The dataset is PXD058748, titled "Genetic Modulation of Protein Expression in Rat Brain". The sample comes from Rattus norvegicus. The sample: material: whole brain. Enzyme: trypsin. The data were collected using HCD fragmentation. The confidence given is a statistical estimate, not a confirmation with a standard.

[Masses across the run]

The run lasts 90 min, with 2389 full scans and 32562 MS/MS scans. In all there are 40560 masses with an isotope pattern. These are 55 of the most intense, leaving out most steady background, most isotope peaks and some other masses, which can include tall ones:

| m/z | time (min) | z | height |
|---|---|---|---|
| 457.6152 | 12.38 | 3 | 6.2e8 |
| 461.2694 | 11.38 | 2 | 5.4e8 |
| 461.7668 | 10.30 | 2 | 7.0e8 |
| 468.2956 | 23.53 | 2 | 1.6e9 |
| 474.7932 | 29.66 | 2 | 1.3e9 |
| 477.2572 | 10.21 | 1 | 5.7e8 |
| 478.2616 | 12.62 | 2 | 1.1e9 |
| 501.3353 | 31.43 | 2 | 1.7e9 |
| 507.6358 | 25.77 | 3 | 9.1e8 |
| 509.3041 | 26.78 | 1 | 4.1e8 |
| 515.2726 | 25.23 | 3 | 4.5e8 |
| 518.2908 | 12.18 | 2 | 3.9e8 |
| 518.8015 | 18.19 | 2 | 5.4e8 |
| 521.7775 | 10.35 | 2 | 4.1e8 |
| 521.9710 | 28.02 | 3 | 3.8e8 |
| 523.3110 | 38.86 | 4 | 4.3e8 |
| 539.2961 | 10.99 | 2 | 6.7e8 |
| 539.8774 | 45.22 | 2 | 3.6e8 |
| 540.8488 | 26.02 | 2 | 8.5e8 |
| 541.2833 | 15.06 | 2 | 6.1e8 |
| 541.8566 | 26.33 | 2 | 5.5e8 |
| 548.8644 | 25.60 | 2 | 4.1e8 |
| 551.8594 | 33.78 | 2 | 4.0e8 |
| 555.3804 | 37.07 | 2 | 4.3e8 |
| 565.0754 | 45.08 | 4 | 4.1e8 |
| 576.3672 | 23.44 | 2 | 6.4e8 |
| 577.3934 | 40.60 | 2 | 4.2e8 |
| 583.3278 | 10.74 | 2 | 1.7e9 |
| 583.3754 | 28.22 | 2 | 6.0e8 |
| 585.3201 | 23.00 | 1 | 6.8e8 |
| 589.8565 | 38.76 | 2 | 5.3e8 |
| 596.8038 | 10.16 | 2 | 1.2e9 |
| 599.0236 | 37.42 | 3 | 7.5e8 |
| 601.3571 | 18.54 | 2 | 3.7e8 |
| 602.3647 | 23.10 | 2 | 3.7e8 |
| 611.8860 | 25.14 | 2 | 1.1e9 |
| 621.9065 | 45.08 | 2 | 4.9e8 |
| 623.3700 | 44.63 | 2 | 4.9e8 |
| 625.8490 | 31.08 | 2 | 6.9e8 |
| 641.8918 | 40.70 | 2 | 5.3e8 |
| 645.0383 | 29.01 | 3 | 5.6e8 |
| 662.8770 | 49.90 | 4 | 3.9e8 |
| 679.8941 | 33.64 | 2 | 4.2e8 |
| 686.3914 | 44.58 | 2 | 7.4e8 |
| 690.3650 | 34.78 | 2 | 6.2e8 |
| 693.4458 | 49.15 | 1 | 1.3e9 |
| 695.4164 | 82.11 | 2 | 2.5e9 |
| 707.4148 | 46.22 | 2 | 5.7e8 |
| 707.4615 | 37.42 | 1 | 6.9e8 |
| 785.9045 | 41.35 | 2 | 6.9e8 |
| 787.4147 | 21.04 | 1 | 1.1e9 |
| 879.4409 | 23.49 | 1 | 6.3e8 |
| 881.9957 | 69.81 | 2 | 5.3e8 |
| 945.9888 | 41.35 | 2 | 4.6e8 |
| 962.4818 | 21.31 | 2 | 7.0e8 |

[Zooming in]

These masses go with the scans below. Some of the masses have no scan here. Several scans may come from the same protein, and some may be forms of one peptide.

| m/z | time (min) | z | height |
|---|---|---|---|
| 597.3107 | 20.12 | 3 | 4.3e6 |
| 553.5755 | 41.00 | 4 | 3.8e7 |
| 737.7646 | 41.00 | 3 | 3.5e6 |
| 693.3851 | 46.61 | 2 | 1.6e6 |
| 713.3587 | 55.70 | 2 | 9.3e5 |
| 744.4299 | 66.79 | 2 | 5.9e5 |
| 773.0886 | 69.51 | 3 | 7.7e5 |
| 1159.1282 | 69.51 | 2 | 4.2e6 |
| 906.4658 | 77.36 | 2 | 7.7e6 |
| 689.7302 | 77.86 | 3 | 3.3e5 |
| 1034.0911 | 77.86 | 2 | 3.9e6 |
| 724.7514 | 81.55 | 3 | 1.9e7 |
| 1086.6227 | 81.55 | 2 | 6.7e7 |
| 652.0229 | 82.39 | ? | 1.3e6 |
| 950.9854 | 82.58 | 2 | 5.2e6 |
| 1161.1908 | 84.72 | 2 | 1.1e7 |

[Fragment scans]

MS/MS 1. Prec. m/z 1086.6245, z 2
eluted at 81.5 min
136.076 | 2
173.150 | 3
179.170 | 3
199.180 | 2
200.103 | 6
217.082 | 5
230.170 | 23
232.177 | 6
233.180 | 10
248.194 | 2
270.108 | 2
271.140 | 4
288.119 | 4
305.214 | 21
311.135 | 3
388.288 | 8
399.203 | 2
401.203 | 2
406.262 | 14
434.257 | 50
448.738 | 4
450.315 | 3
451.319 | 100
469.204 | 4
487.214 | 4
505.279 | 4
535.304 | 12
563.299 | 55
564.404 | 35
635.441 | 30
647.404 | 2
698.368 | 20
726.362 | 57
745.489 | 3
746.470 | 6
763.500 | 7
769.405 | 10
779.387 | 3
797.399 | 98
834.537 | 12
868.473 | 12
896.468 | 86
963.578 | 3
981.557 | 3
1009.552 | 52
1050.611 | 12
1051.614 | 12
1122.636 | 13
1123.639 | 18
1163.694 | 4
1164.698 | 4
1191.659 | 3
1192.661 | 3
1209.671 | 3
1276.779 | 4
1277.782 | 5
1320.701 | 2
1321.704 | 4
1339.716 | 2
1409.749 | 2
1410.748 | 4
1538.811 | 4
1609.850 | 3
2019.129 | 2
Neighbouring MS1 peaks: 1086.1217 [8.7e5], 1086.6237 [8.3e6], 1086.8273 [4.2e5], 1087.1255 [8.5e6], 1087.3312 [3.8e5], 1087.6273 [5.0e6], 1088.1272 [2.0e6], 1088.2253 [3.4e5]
Peaks accounted for: 136.08 = imm Y | 200.10 = int. AQ | 217.08 = int. SE | 270.11 = int. SEA-H2O | 271.14 = int. AQA | 288.12 = int. SEA | 305.21 = tag ion | 401.20 = int. ISEA | 406.26 = a1 | 434.26 = b1 | 451.32 = y1 | 535.30 = a2 | 563.30 = b2 | 564.40 = y2 | 635.44 = y3 | 698.37 = a3 | 726.36 = b3 | 745.49 = y4-H2O | 746.47 = y4-NH3 | 763.50 = y4 | 769.41 = a4 | 779.39 = b4-H2O | 797.40 = b4 | 834.54 = y5 | 868.47 = a5 | 896.47 = b5 | 963.58 = y6 | 981.56 = a6 | 1009.55 = b6 | 1050.61 = y7 | 1051.61 = y7 isotope | 1122.64 = b7 | 1123.64 = b7 isotope | 1163.69 = y8 | 1164.70 = y8 isotope | 1191.66 = b8-H2O | 1192.66 = b8-H2O isotope | 1209.67 = b8 | 1276.78 = y9 | 1277.78 = y9 isotope | 1320.70 = b9-H2O | 1409.75 = b10 | 1410.75 = b10 isotope
Assignment: [+304.2071]-EEYAVLISEAQAIK[+304.2071] (prob. 0.99)
From: Cytoplasmic dynein 1 heavy chain 1 (Dync1h1, P38650)

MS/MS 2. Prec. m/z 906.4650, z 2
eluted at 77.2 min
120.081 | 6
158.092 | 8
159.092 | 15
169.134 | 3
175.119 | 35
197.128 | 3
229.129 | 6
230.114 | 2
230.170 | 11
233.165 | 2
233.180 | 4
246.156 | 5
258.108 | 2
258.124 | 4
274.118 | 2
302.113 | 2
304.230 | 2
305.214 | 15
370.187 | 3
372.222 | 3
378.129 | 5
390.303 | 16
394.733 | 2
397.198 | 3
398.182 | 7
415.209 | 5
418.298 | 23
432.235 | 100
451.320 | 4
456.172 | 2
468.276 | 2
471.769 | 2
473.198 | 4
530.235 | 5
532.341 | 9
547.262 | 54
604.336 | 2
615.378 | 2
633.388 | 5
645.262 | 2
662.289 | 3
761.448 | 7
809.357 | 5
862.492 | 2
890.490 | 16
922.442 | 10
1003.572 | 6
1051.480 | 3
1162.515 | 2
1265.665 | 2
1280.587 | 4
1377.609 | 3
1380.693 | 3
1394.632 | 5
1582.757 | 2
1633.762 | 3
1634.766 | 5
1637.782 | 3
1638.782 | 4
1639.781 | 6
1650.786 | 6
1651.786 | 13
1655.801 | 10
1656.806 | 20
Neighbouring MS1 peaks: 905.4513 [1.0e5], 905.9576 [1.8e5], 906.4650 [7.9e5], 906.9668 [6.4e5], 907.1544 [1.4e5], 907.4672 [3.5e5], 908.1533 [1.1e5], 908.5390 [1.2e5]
Peaks accounted for: 120.08 = imm F | 158.09 = y1-NH3 | 159.09 = imm W | 175.12 = y1 | 229.13 = y2-NH3 | 230.11 = int. TQ | 246.16 = y2 | 258.11 = int. QE | 258.12 = int. WA | 274.12 = int. DW-CO | 302.11 = int. DW | 305.21 = tag ion | 378.13 = int. FDD | 390.30 = a1 | 415.21 = y3-NH3 | 418.30 = b1 | 432.24 = y3 | 473.20 = int. NTQE | 530.24 = y4-NH3 | 532.34 = b2 | 547.26 = y4 | 615.38 = b3-H2O | 633.39 = b3 | 645.26 = y5-NH3 | 662.29 = y5 | 761.45 = b4 | 809.36 = y6 | 862.49 = a5 | 890.49 = b5 | 922.44 = y7 | 1003.57 = b6 | 1051.48 = y8 | 1162.52 = y9-NH3 | 1265.67 = b8 | 1280.59 = y10 | 1377.61 = y11-NH3 | 1380.69 = b9 | 1394.63 = y11
Assignment: [+304.2071]-LNTQEIFDDWAR (prob. 0.99)
From: Cytoplasmic dynein 1 heavy chain 1 (Dync1h1, P38650)

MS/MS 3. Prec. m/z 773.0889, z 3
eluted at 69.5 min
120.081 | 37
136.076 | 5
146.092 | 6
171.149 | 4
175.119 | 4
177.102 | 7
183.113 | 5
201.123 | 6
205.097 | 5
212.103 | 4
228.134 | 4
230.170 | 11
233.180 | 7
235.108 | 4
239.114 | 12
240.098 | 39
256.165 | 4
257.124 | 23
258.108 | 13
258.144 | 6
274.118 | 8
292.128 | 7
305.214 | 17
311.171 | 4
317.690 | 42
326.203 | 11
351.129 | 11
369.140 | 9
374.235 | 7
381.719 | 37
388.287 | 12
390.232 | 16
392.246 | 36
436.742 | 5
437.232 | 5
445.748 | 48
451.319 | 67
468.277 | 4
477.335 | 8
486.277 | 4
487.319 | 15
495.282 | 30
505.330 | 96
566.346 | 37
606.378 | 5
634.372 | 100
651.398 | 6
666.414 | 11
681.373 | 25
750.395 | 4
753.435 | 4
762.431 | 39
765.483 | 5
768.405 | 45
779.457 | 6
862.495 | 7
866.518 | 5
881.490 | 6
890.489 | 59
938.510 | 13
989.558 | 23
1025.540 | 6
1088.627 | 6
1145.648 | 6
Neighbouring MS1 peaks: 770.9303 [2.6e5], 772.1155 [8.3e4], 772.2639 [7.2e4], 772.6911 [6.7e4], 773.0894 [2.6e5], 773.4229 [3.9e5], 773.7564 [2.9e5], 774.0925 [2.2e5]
Peaks accounted for: 120.08 = imm F | 177.10 = int. GF-CO | 183.11 = int. LS-H2O | 201.12 = int. LS | 205.10 = int. GF | 228.13 = int. QV | 235.11 = int. FS | 240.10 = int. EQ-H2O | 256.17 = int. VVG | 257.12 = int. QQ | 258.11 = int. EQ | 258.14 = int. SGL | 274.12 = int. GFS-H2O | 292.13 = int. GFS | 305.21 = tag ion | 392.25 = b1 | 451.32 = y1 | 477.34 = a2 | 487.32 = b2-H2O | 505.33 = b2 | 566.35 = y2 | 606.38 = a3 | 634.37 = b3 | 681.37 = y3 | 750.40 = y4-H2O | 762.43 = b4 | 768.41 = y4 | 862.50 = a5 | 881.49 = y5 | 890.49 = b5 | 938.51 = y6 | 989.56 = b6 | 1025.54 = y7 | 1088.63 = b7 | 1145.65 = b8
Assignment: [+304.2071]-SIEQQVVGFSGLSDDK[+304.2071] (prob. 0.99)
From: BAG family molecular chaperone regulator 5 (Bag5, Q5QJC9)

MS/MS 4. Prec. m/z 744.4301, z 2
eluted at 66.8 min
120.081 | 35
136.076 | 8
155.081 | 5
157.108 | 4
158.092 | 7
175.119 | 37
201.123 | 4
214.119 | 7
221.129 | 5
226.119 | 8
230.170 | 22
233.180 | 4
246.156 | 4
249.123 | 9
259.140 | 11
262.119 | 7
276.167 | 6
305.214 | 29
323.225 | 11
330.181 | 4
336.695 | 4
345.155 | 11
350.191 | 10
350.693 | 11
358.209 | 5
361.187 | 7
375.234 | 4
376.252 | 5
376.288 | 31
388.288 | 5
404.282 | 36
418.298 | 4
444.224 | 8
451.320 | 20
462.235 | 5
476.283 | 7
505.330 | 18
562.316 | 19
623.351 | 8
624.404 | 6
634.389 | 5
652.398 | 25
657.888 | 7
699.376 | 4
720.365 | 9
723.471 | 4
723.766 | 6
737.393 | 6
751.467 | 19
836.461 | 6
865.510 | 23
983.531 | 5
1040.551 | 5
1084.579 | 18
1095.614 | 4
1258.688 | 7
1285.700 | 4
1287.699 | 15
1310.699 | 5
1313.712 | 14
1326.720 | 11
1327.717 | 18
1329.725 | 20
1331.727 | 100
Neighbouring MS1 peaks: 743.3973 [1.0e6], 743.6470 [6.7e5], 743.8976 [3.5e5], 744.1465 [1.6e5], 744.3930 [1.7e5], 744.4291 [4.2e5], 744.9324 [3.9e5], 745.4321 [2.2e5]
Peaks accounted for: 120.08 = imm F | 157.11 = y1-H2O | 158.09 = y1-NH3 | 175.12 = y1 | 201.12 = int. TV | 214.12 = int. VN | 221.13 = int. TF-CO | 249.12 = int. TF | 259.14 = y2-NH3 | 262.12 = int. NF | 276.17 = y2 | 305.21 = tag ion | 358.21 = y3-NH3 | 361.19 = int. FVN | 375.23 = y3 | 376.29 = a1 | 404.28 = b1 | 462.24 = int. TFVN | 476.28 = y4 | 505.33 = b2 | 623.35 = y5 | 624.40 = a3 | 634.39 = b3-H2O | 652.40 = b3 | 720.37 = y6-NH3 | 723.47 = a4 | 737.39 = y6 | 751.47 = b4 | 836.46 = y7 | 865.51 = b5 | 983.53 = y8 | 1084.58 = y9 | 1095.61 = b7-H2O
Assignment: [+304.2071]-VTFVNFTVTR (prob. 0.99)
From: Cytoplasmic dynein 1 heavy chain 1 (Dync1h1, P38650)

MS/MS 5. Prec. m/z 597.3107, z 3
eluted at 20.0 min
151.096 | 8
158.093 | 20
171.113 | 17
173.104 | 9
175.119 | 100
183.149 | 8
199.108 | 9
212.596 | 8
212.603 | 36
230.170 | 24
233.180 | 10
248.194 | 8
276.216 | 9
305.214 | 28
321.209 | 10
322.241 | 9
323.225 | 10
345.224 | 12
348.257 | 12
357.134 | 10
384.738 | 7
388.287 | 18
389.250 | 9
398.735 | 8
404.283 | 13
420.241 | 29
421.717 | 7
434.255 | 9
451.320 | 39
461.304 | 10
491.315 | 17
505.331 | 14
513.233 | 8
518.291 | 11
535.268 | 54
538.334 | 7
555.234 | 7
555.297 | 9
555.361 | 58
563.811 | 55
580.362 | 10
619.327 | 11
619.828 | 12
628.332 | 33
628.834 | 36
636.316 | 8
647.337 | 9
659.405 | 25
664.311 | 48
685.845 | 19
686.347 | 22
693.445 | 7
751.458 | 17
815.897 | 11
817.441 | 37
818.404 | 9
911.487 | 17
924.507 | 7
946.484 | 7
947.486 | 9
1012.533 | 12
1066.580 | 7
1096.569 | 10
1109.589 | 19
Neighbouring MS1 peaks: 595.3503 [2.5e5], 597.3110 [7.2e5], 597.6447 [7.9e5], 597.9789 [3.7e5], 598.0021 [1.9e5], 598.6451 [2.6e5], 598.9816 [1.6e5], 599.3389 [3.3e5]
Peaks accounted for: 158.09 = y1-NH3 | 171.11 = int. LG | 175.12 = y1 | 199.11 = int. PT | 305.21 = tag ion | 345.22 = y3 | 420.24 = b1 | 535.27 = b2 | 538.33 = y5-NH3 | 555.30 = y10-NH3++ | 555.36 = y5 | 563.81 = y10++ | 619.33 = y11-H2O++ | 619.83 = y11-H2O++ isotope | 628.33 = y11++ | 628.83 = y11++ isotope | 636.32 = a3 | 664.31 = b3 | 685.85 = y12++ | 686.35 = y12++ isotope | 751.46 = y7-NH3 | 911.49 = y8-NH3 | 1012.53 = y9-NH3 | 1109.59 = y10-NH3
Assignment: [+304.2071]-DDEPTC[+57.0215]GRPLGIR (prob. 0.99)
From: Adipocyte plasma membrane-associated protein (Apmap, Q7TP48)

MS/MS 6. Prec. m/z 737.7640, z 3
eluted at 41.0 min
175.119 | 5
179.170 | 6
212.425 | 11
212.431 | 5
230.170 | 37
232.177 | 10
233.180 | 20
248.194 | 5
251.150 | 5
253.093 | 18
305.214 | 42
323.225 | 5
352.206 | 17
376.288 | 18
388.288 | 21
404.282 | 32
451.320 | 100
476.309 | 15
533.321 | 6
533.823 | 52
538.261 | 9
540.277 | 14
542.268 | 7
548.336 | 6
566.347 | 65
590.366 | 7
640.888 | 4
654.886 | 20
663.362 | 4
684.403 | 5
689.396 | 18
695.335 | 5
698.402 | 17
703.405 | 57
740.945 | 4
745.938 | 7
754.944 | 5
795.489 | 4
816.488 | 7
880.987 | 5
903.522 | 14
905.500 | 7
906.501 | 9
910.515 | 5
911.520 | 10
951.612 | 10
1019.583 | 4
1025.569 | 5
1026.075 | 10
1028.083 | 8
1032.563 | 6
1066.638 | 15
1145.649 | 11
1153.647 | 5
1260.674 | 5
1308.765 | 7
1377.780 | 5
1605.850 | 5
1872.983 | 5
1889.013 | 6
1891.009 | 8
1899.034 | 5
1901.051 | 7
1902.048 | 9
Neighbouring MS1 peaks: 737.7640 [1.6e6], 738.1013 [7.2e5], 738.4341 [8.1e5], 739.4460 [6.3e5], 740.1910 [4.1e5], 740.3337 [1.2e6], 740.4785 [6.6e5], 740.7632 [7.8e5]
Peaks accounted for: 251.15 = int. LH | 253.09 = int. HD | 305.21 = tag ion | 352.21 = y3++ | 376.29 = a1 | 404.28 = b1 | 451.32 = y1 | 476.31 = b3++ | 533.82 = b4++ | 548.34 = y2-H2O | 566.35 = y2 | 590.37 = b5++ | 654.89 = b6++ | 663.36 = int. K[+304.2071]DD | 689.40 = b7-H2O++ | 698.40 = b7++ | 703.41 = y3 | 745.94 = b8-H2O++ | 754.94 = b8++ | 816.49 = y4 | 880.99 = b10++ | 903.52 = y5 | 951.61 = b3 | 1032.56 = y6 | 1066.64 = b4 | 1145.65 = y7 | 1260.67 = y8 | 1308.77 = b6 | 1377.78 = b7-H2O
Assignment: [+304.2071]-VK[+304.2071]DDIESLHDK[+304.2071] (prob. 0.99)
From: Cytoplasmic dynein 1 heavy chain 1 (Dync1h1, P38650)

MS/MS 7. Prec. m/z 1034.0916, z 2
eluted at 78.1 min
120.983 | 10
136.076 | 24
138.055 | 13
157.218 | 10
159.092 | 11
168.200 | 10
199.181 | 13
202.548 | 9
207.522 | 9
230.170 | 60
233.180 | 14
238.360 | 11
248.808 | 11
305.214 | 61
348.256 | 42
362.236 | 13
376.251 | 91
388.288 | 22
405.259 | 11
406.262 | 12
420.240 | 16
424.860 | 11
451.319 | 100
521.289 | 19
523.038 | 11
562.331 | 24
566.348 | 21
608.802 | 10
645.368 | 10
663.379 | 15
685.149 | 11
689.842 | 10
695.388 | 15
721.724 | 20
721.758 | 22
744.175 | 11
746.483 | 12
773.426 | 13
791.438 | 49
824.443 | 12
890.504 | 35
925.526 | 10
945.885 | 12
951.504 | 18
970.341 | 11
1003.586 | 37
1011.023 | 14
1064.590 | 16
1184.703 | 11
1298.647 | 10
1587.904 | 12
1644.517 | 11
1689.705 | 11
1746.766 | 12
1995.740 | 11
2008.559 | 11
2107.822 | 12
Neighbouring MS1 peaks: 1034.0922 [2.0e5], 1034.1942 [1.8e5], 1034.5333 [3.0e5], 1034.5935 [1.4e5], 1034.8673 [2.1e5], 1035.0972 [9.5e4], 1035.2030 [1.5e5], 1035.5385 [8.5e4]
Peaks accounted for: 159.09 = imm W | 305.21 = tag ion | 348.26 = a1 | 376.25 = b1 | 451.32 = y1 | 562.33 = b2 | 566.35 = y2 | 645.37 = b3-H2O | 663.38 = b3 | 695.39 = y3 | 773.43 = b4-H2O | 791.44 = b4 | 890.50 = b5 | 951.50 = y6 | 1003.59 = b6 | 1064.59 = y7
Assignment: [+304.2071]-AWTQVLLGQAEDK[+304.2071] (prob. 0.99)
From: Cytoplasmic dynein 1 heavy chain 1 (Dync1h1, P38650)

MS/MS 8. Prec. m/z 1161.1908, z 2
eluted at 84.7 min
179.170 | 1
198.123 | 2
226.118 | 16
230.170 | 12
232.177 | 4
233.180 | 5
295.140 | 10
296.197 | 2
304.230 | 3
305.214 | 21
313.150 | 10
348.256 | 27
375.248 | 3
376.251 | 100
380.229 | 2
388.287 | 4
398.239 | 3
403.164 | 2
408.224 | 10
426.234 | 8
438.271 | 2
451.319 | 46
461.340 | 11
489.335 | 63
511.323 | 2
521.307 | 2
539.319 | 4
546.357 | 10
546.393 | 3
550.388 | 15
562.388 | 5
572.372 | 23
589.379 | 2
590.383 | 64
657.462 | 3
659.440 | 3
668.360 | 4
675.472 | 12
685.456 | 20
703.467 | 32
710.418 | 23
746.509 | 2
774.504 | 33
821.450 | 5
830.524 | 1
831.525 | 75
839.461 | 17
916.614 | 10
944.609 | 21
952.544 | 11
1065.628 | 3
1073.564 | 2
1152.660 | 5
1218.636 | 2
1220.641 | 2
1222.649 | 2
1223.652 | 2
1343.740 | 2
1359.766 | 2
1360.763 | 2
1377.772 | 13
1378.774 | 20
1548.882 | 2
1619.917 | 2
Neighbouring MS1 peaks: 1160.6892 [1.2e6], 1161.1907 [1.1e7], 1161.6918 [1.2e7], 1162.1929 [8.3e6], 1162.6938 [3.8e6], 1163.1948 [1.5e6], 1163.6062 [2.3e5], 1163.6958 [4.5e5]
Peaks accounted for: 198.12 = int. PQ-CO | 226.12 = int. PQ | 295.14 = int. PQS-H2O | 305.21 = tag ion | 313.15 = int. PQS | 348.26 = a1 | 376.25 = b1 | 403.16 = int. IEC[+57.0215] | 426.23 = int. IPQS | 451.32 = y1 | 461.34 = a2 | 489.34 = b2 | 539.32 = int. PQSII | 550.39 = y2 | 562.39 = a3 | 572.37 = b3-H2O | 590.38 = b3 | 668.36 = int. PQSIIE | 675.47 = a4 | 685.46 = b4-H2O | 703.47 = b4 | 710.42 = y3 | 746.51 = a5 | 774.50 = b5 | 821.45 = y4-H2O | 831.53 = b6 | 839.46 = y4 | 916.61 = a7 | 944.61 = b7 | 952.54 = y5 | 1065.63 = y6 | 1152.66 = y7 | 1359.77 = y9-H2O | 1360.76 = y9-H2O isotope | 1377.77 = y9 | 1378.77 = y9 isotope
Assignment: [+304.2071]-AITIAGIPQSIIEC[+57.0215]VK[+304.2071] (prob. 0.99)
From: Poly(rC) binding protein 2 (Pcbp2, A0A8I6AP00)

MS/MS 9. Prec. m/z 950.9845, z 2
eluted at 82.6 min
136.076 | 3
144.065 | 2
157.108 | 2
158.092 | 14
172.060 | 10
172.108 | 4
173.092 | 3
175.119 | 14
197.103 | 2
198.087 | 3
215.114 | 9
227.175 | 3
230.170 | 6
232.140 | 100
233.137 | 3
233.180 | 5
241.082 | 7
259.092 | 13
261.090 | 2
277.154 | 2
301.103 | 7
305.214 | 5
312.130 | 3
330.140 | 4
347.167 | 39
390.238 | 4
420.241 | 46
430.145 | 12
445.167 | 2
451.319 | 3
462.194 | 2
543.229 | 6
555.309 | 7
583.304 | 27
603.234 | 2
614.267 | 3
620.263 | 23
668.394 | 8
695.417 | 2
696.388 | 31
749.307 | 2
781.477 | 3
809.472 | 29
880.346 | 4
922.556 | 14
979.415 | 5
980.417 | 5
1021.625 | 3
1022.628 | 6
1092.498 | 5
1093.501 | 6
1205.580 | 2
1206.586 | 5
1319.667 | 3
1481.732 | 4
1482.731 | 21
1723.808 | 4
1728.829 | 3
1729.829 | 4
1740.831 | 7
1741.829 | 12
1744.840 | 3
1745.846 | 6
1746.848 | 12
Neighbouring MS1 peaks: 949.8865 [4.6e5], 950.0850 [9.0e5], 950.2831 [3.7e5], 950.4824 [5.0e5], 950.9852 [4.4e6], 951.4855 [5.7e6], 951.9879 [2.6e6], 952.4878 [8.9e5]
Peaks accounted for: 136.08 = imm Y | 157.11 = y1-H2O | 158.09 = y1-NH3 | 175.12 = y1 | 215.11 = y2-NH3 | 227.18 = int. LL | 232.14 = y2 | 261.09 = int. ME | 277.15 = int. YL | 305.21 = tag ion | 330.14 = y3-NH3 | 347.17 = y3 | 390.24 = int. YLL | 420.24 = b1 | 445.17 = y4-NH3 | 462.19 = y4 | 555.31 = a2 | 583.30 = b2 | 603.23 = y6-NH3 | 620.26 = y6 | 668.39 = a3 | 696.39 = b3 | 749.31 = y7 | 781.48 = a4 | 809.47 = b4 | 880.35 = y8 | 922.56 = b5 | 979.42 = y9 | 980.42 = y9 isotope | 1021.63 = b6 | 1092.50 = y10 | 1093.50 = y10 isotope | 1205.58 = y11 | 1481.73 = y13
Assignment: [+304.2071]-DYLLLVMEGTDDGR (prob. 0.99)
From: Adipocyte plasma membrane-associated protein (Apmap, Q7TP48)

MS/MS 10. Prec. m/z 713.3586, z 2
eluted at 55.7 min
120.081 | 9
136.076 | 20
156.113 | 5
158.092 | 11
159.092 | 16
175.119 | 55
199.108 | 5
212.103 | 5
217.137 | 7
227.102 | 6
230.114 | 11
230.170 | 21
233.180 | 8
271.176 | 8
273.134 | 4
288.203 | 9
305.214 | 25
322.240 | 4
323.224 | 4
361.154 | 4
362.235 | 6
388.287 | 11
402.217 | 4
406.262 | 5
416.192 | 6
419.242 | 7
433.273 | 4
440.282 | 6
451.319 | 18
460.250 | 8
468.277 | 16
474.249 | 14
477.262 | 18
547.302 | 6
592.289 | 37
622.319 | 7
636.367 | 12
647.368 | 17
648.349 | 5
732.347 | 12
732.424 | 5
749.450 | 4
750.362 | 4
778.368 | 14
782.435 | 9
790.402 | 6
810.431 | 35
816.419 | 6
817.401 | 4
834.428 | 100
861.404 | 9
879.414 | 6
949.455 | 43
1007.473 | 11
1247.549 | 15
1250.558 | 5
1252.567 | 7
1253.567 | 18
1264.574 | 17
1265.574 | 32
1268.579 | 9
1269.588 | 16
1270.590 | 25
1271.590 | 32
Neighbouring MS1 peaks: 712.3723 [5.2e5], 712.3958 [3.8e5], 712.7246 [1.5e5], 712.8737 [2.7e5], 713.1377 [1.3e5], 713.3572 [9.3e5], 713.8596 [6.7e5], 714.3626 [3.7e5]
Peaks accounted for: 158.09 = y1-NH3 | 159.09 = imm W | 175.12 = y1 | 212.10 = int. TQ-H2O | 230.11 = int. TQ | 271.18 = y2-NH3 | 288.20 = y2 | 305.21 = tag ion | 361.15 = int. TQM | 362.24 = b1 | 402.22 = y3-NH3 | 416.19 = int. WTQ | 419.24 = y3 | 477.26 = b2 | 547.30 = y4 | 592.29 = b3 | 648.35 = y5 | 778.37 = b4 | 816.42 = y6-H2O | 817.40 = y6-NH3 | 834.43 = y6 | 861.40 = b5-H2O | 879.41 = b5 | 949.46 = y7 | 1007.47 = b6
Assignment: [+304.2071]-GDDWTQMLR (prob. 0.99)
From: Threonine synthase-like 2 (Thnsl2, Q5M7T9)

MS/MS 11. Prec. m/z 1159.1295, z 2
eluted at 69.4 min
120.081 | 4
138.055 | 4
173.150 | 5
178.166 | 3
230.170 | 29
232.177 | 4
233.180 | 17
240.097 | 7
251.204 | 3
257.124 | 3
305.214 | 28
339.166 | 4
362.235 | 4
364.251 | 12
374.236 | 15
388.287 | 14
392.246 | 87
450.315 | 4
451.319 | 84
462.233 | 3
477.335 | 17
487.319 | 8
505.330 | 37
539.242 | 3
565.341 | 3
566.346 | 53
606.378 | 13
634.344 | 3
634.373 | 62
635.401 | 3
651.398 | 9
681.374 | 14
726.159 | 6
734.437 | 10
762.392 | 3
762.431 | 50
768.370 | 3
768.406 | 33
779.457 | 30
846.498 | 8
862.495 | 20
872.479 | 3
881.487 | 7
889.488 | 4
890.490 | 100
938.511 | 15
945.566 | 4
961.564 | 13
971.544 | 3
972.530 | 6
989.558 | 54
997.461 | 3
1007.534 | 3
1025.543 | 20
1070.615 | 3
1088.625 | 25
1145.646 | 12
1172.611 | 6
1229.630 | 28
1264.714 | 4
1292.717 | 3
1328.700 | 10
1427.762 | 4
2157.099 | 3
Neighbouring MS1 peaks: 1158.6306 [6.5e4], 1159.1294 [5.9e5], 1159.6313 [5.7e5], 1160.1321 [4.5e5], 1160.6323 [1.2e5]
The same neutral mass as scan 3, in a different charge state and at about the same time. Shared peaks include scan 3's b8, y1, y2, y3, y4, y5, y6 and y7.
Peaks accounted for: 120.08 = imm F | 257.12 = int. QQ | 305.21 = tag ion | 364.25 = a1 | 392.25 = b1 | 451.32 = y1 | 477.34 = a2 | 487.32 = b2-H2O | 505.33 = b2 | 566.35 = y2 | 606.38 = a3 | 634.37 = b3 | 681.37 = y3 | 734.44 = a4 | 762.43 = b4 | 768.41 = y4 | 862.50 = a5 | 872.48 = b5-H2O | 881.49 = y5 | 890.49 = b5 | 938.51 = y6 | 961.56 = a6 | 971.54 = b6-H2O | 972.53 = b6-NH3 | 989.56 = b6 | 1007.53 = y7-H2O | 1025.54 = y7 | 1070.62 = b7-H2O | 1088.63 = b7 | 1145.65 = b8 | 1172.61 = y8 | 1229.63 = y9 | 1264.71 = a9 | 1292.72 = b9 | 1328.70 = y10 | 1427.76 = y11
Assignment: [+304.2071]-SIEQQVVGFSGLSDDK[+304.2071] (prob. 0.99)
From: BAG family molecular chaperone regulator 5 (Bag5, Q5QJC9)

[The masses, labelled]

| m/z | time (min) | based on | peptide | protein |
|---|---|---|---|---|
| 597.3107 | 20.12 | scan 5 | [+304.2071]-DDEPTC[+57.0215]GRPLGIR | Apmap |
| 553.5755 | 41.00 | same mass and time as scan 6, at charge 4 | [+304.2071]-VK[+304.2071]DDIESLHDK[+304.2071] | Dync1h1 |
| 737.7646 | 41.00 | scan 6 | [+304.2071]-VK[+304.2071]DDIESLHDK[+304.2071] | Dync1h1 |
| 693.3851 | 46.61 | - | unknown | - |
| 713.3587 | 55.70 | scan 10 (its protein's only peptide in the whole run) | [+304.2071]-GDDWTQMLR | Thnsl2 (rests on one peptide) |
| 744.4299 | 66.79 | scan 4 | [+304.2071]-VTFVNFTVTR | Dync1h1 |
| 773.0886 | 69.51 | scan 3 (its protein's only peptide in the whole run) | [+304.2071]-SIEQQVVGFSGLSDDK[+304.2071] | Bag5 (rests on one peptide) |
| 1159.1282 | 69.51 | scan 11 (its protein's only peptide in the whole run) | [+304.2071]-SIEQQVVGFSGLSDDK[+304.2071] | Bag5 (rests on one peptide) |
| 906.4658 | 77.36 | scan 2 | [+304.2071]-LNTQEIFDDWAR | Dync1h1 |
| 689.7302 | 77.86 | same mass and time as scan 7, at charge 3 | [+304.2071]-AWTQVLLGQAEDK[+304.2071] | Dync1h1 |
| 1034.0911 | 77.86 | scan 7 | [+304.2071]-AWTQVLLGQAEDK[+304.2071] | Dync1h1 |
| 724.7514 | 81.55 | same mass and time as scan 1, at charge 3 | [+304.2071]-EEYAVLISEAQAIK[+304.2071] | Dync1h1 |
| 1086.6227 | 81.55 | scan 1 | [+304.2071]-EEYAVLISEAQAIK[+304.2071] | Dync1h1 |
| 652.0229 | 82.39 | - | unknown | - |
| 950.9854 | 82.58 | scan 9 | [+304.2071]-DYLLLVMEGTDDGR | Apmap |
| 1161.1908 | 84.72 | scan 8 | [+304.2071]-AITIAGIPQSIIEC[+57.0215]VK[+304.2071] | Pcbp2 |

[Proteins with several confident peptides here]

- Scans 1, 2, 4, 6 and 7: 5 peptides of Cytoplasmic dynein 1 heavy chain 1 (Dync1h1, P38650). These scans cover residues 610-620, 691-702, 919-931, 3447-3460 and 3694-3703 of its 4644 residues.
- Scans 5 and 9: 2 peptides of Adipocyte plasma membrane-associated protein (Apmap, Q7TP48). These scans cover residues 104-116 and 185-198 of its 376 residues.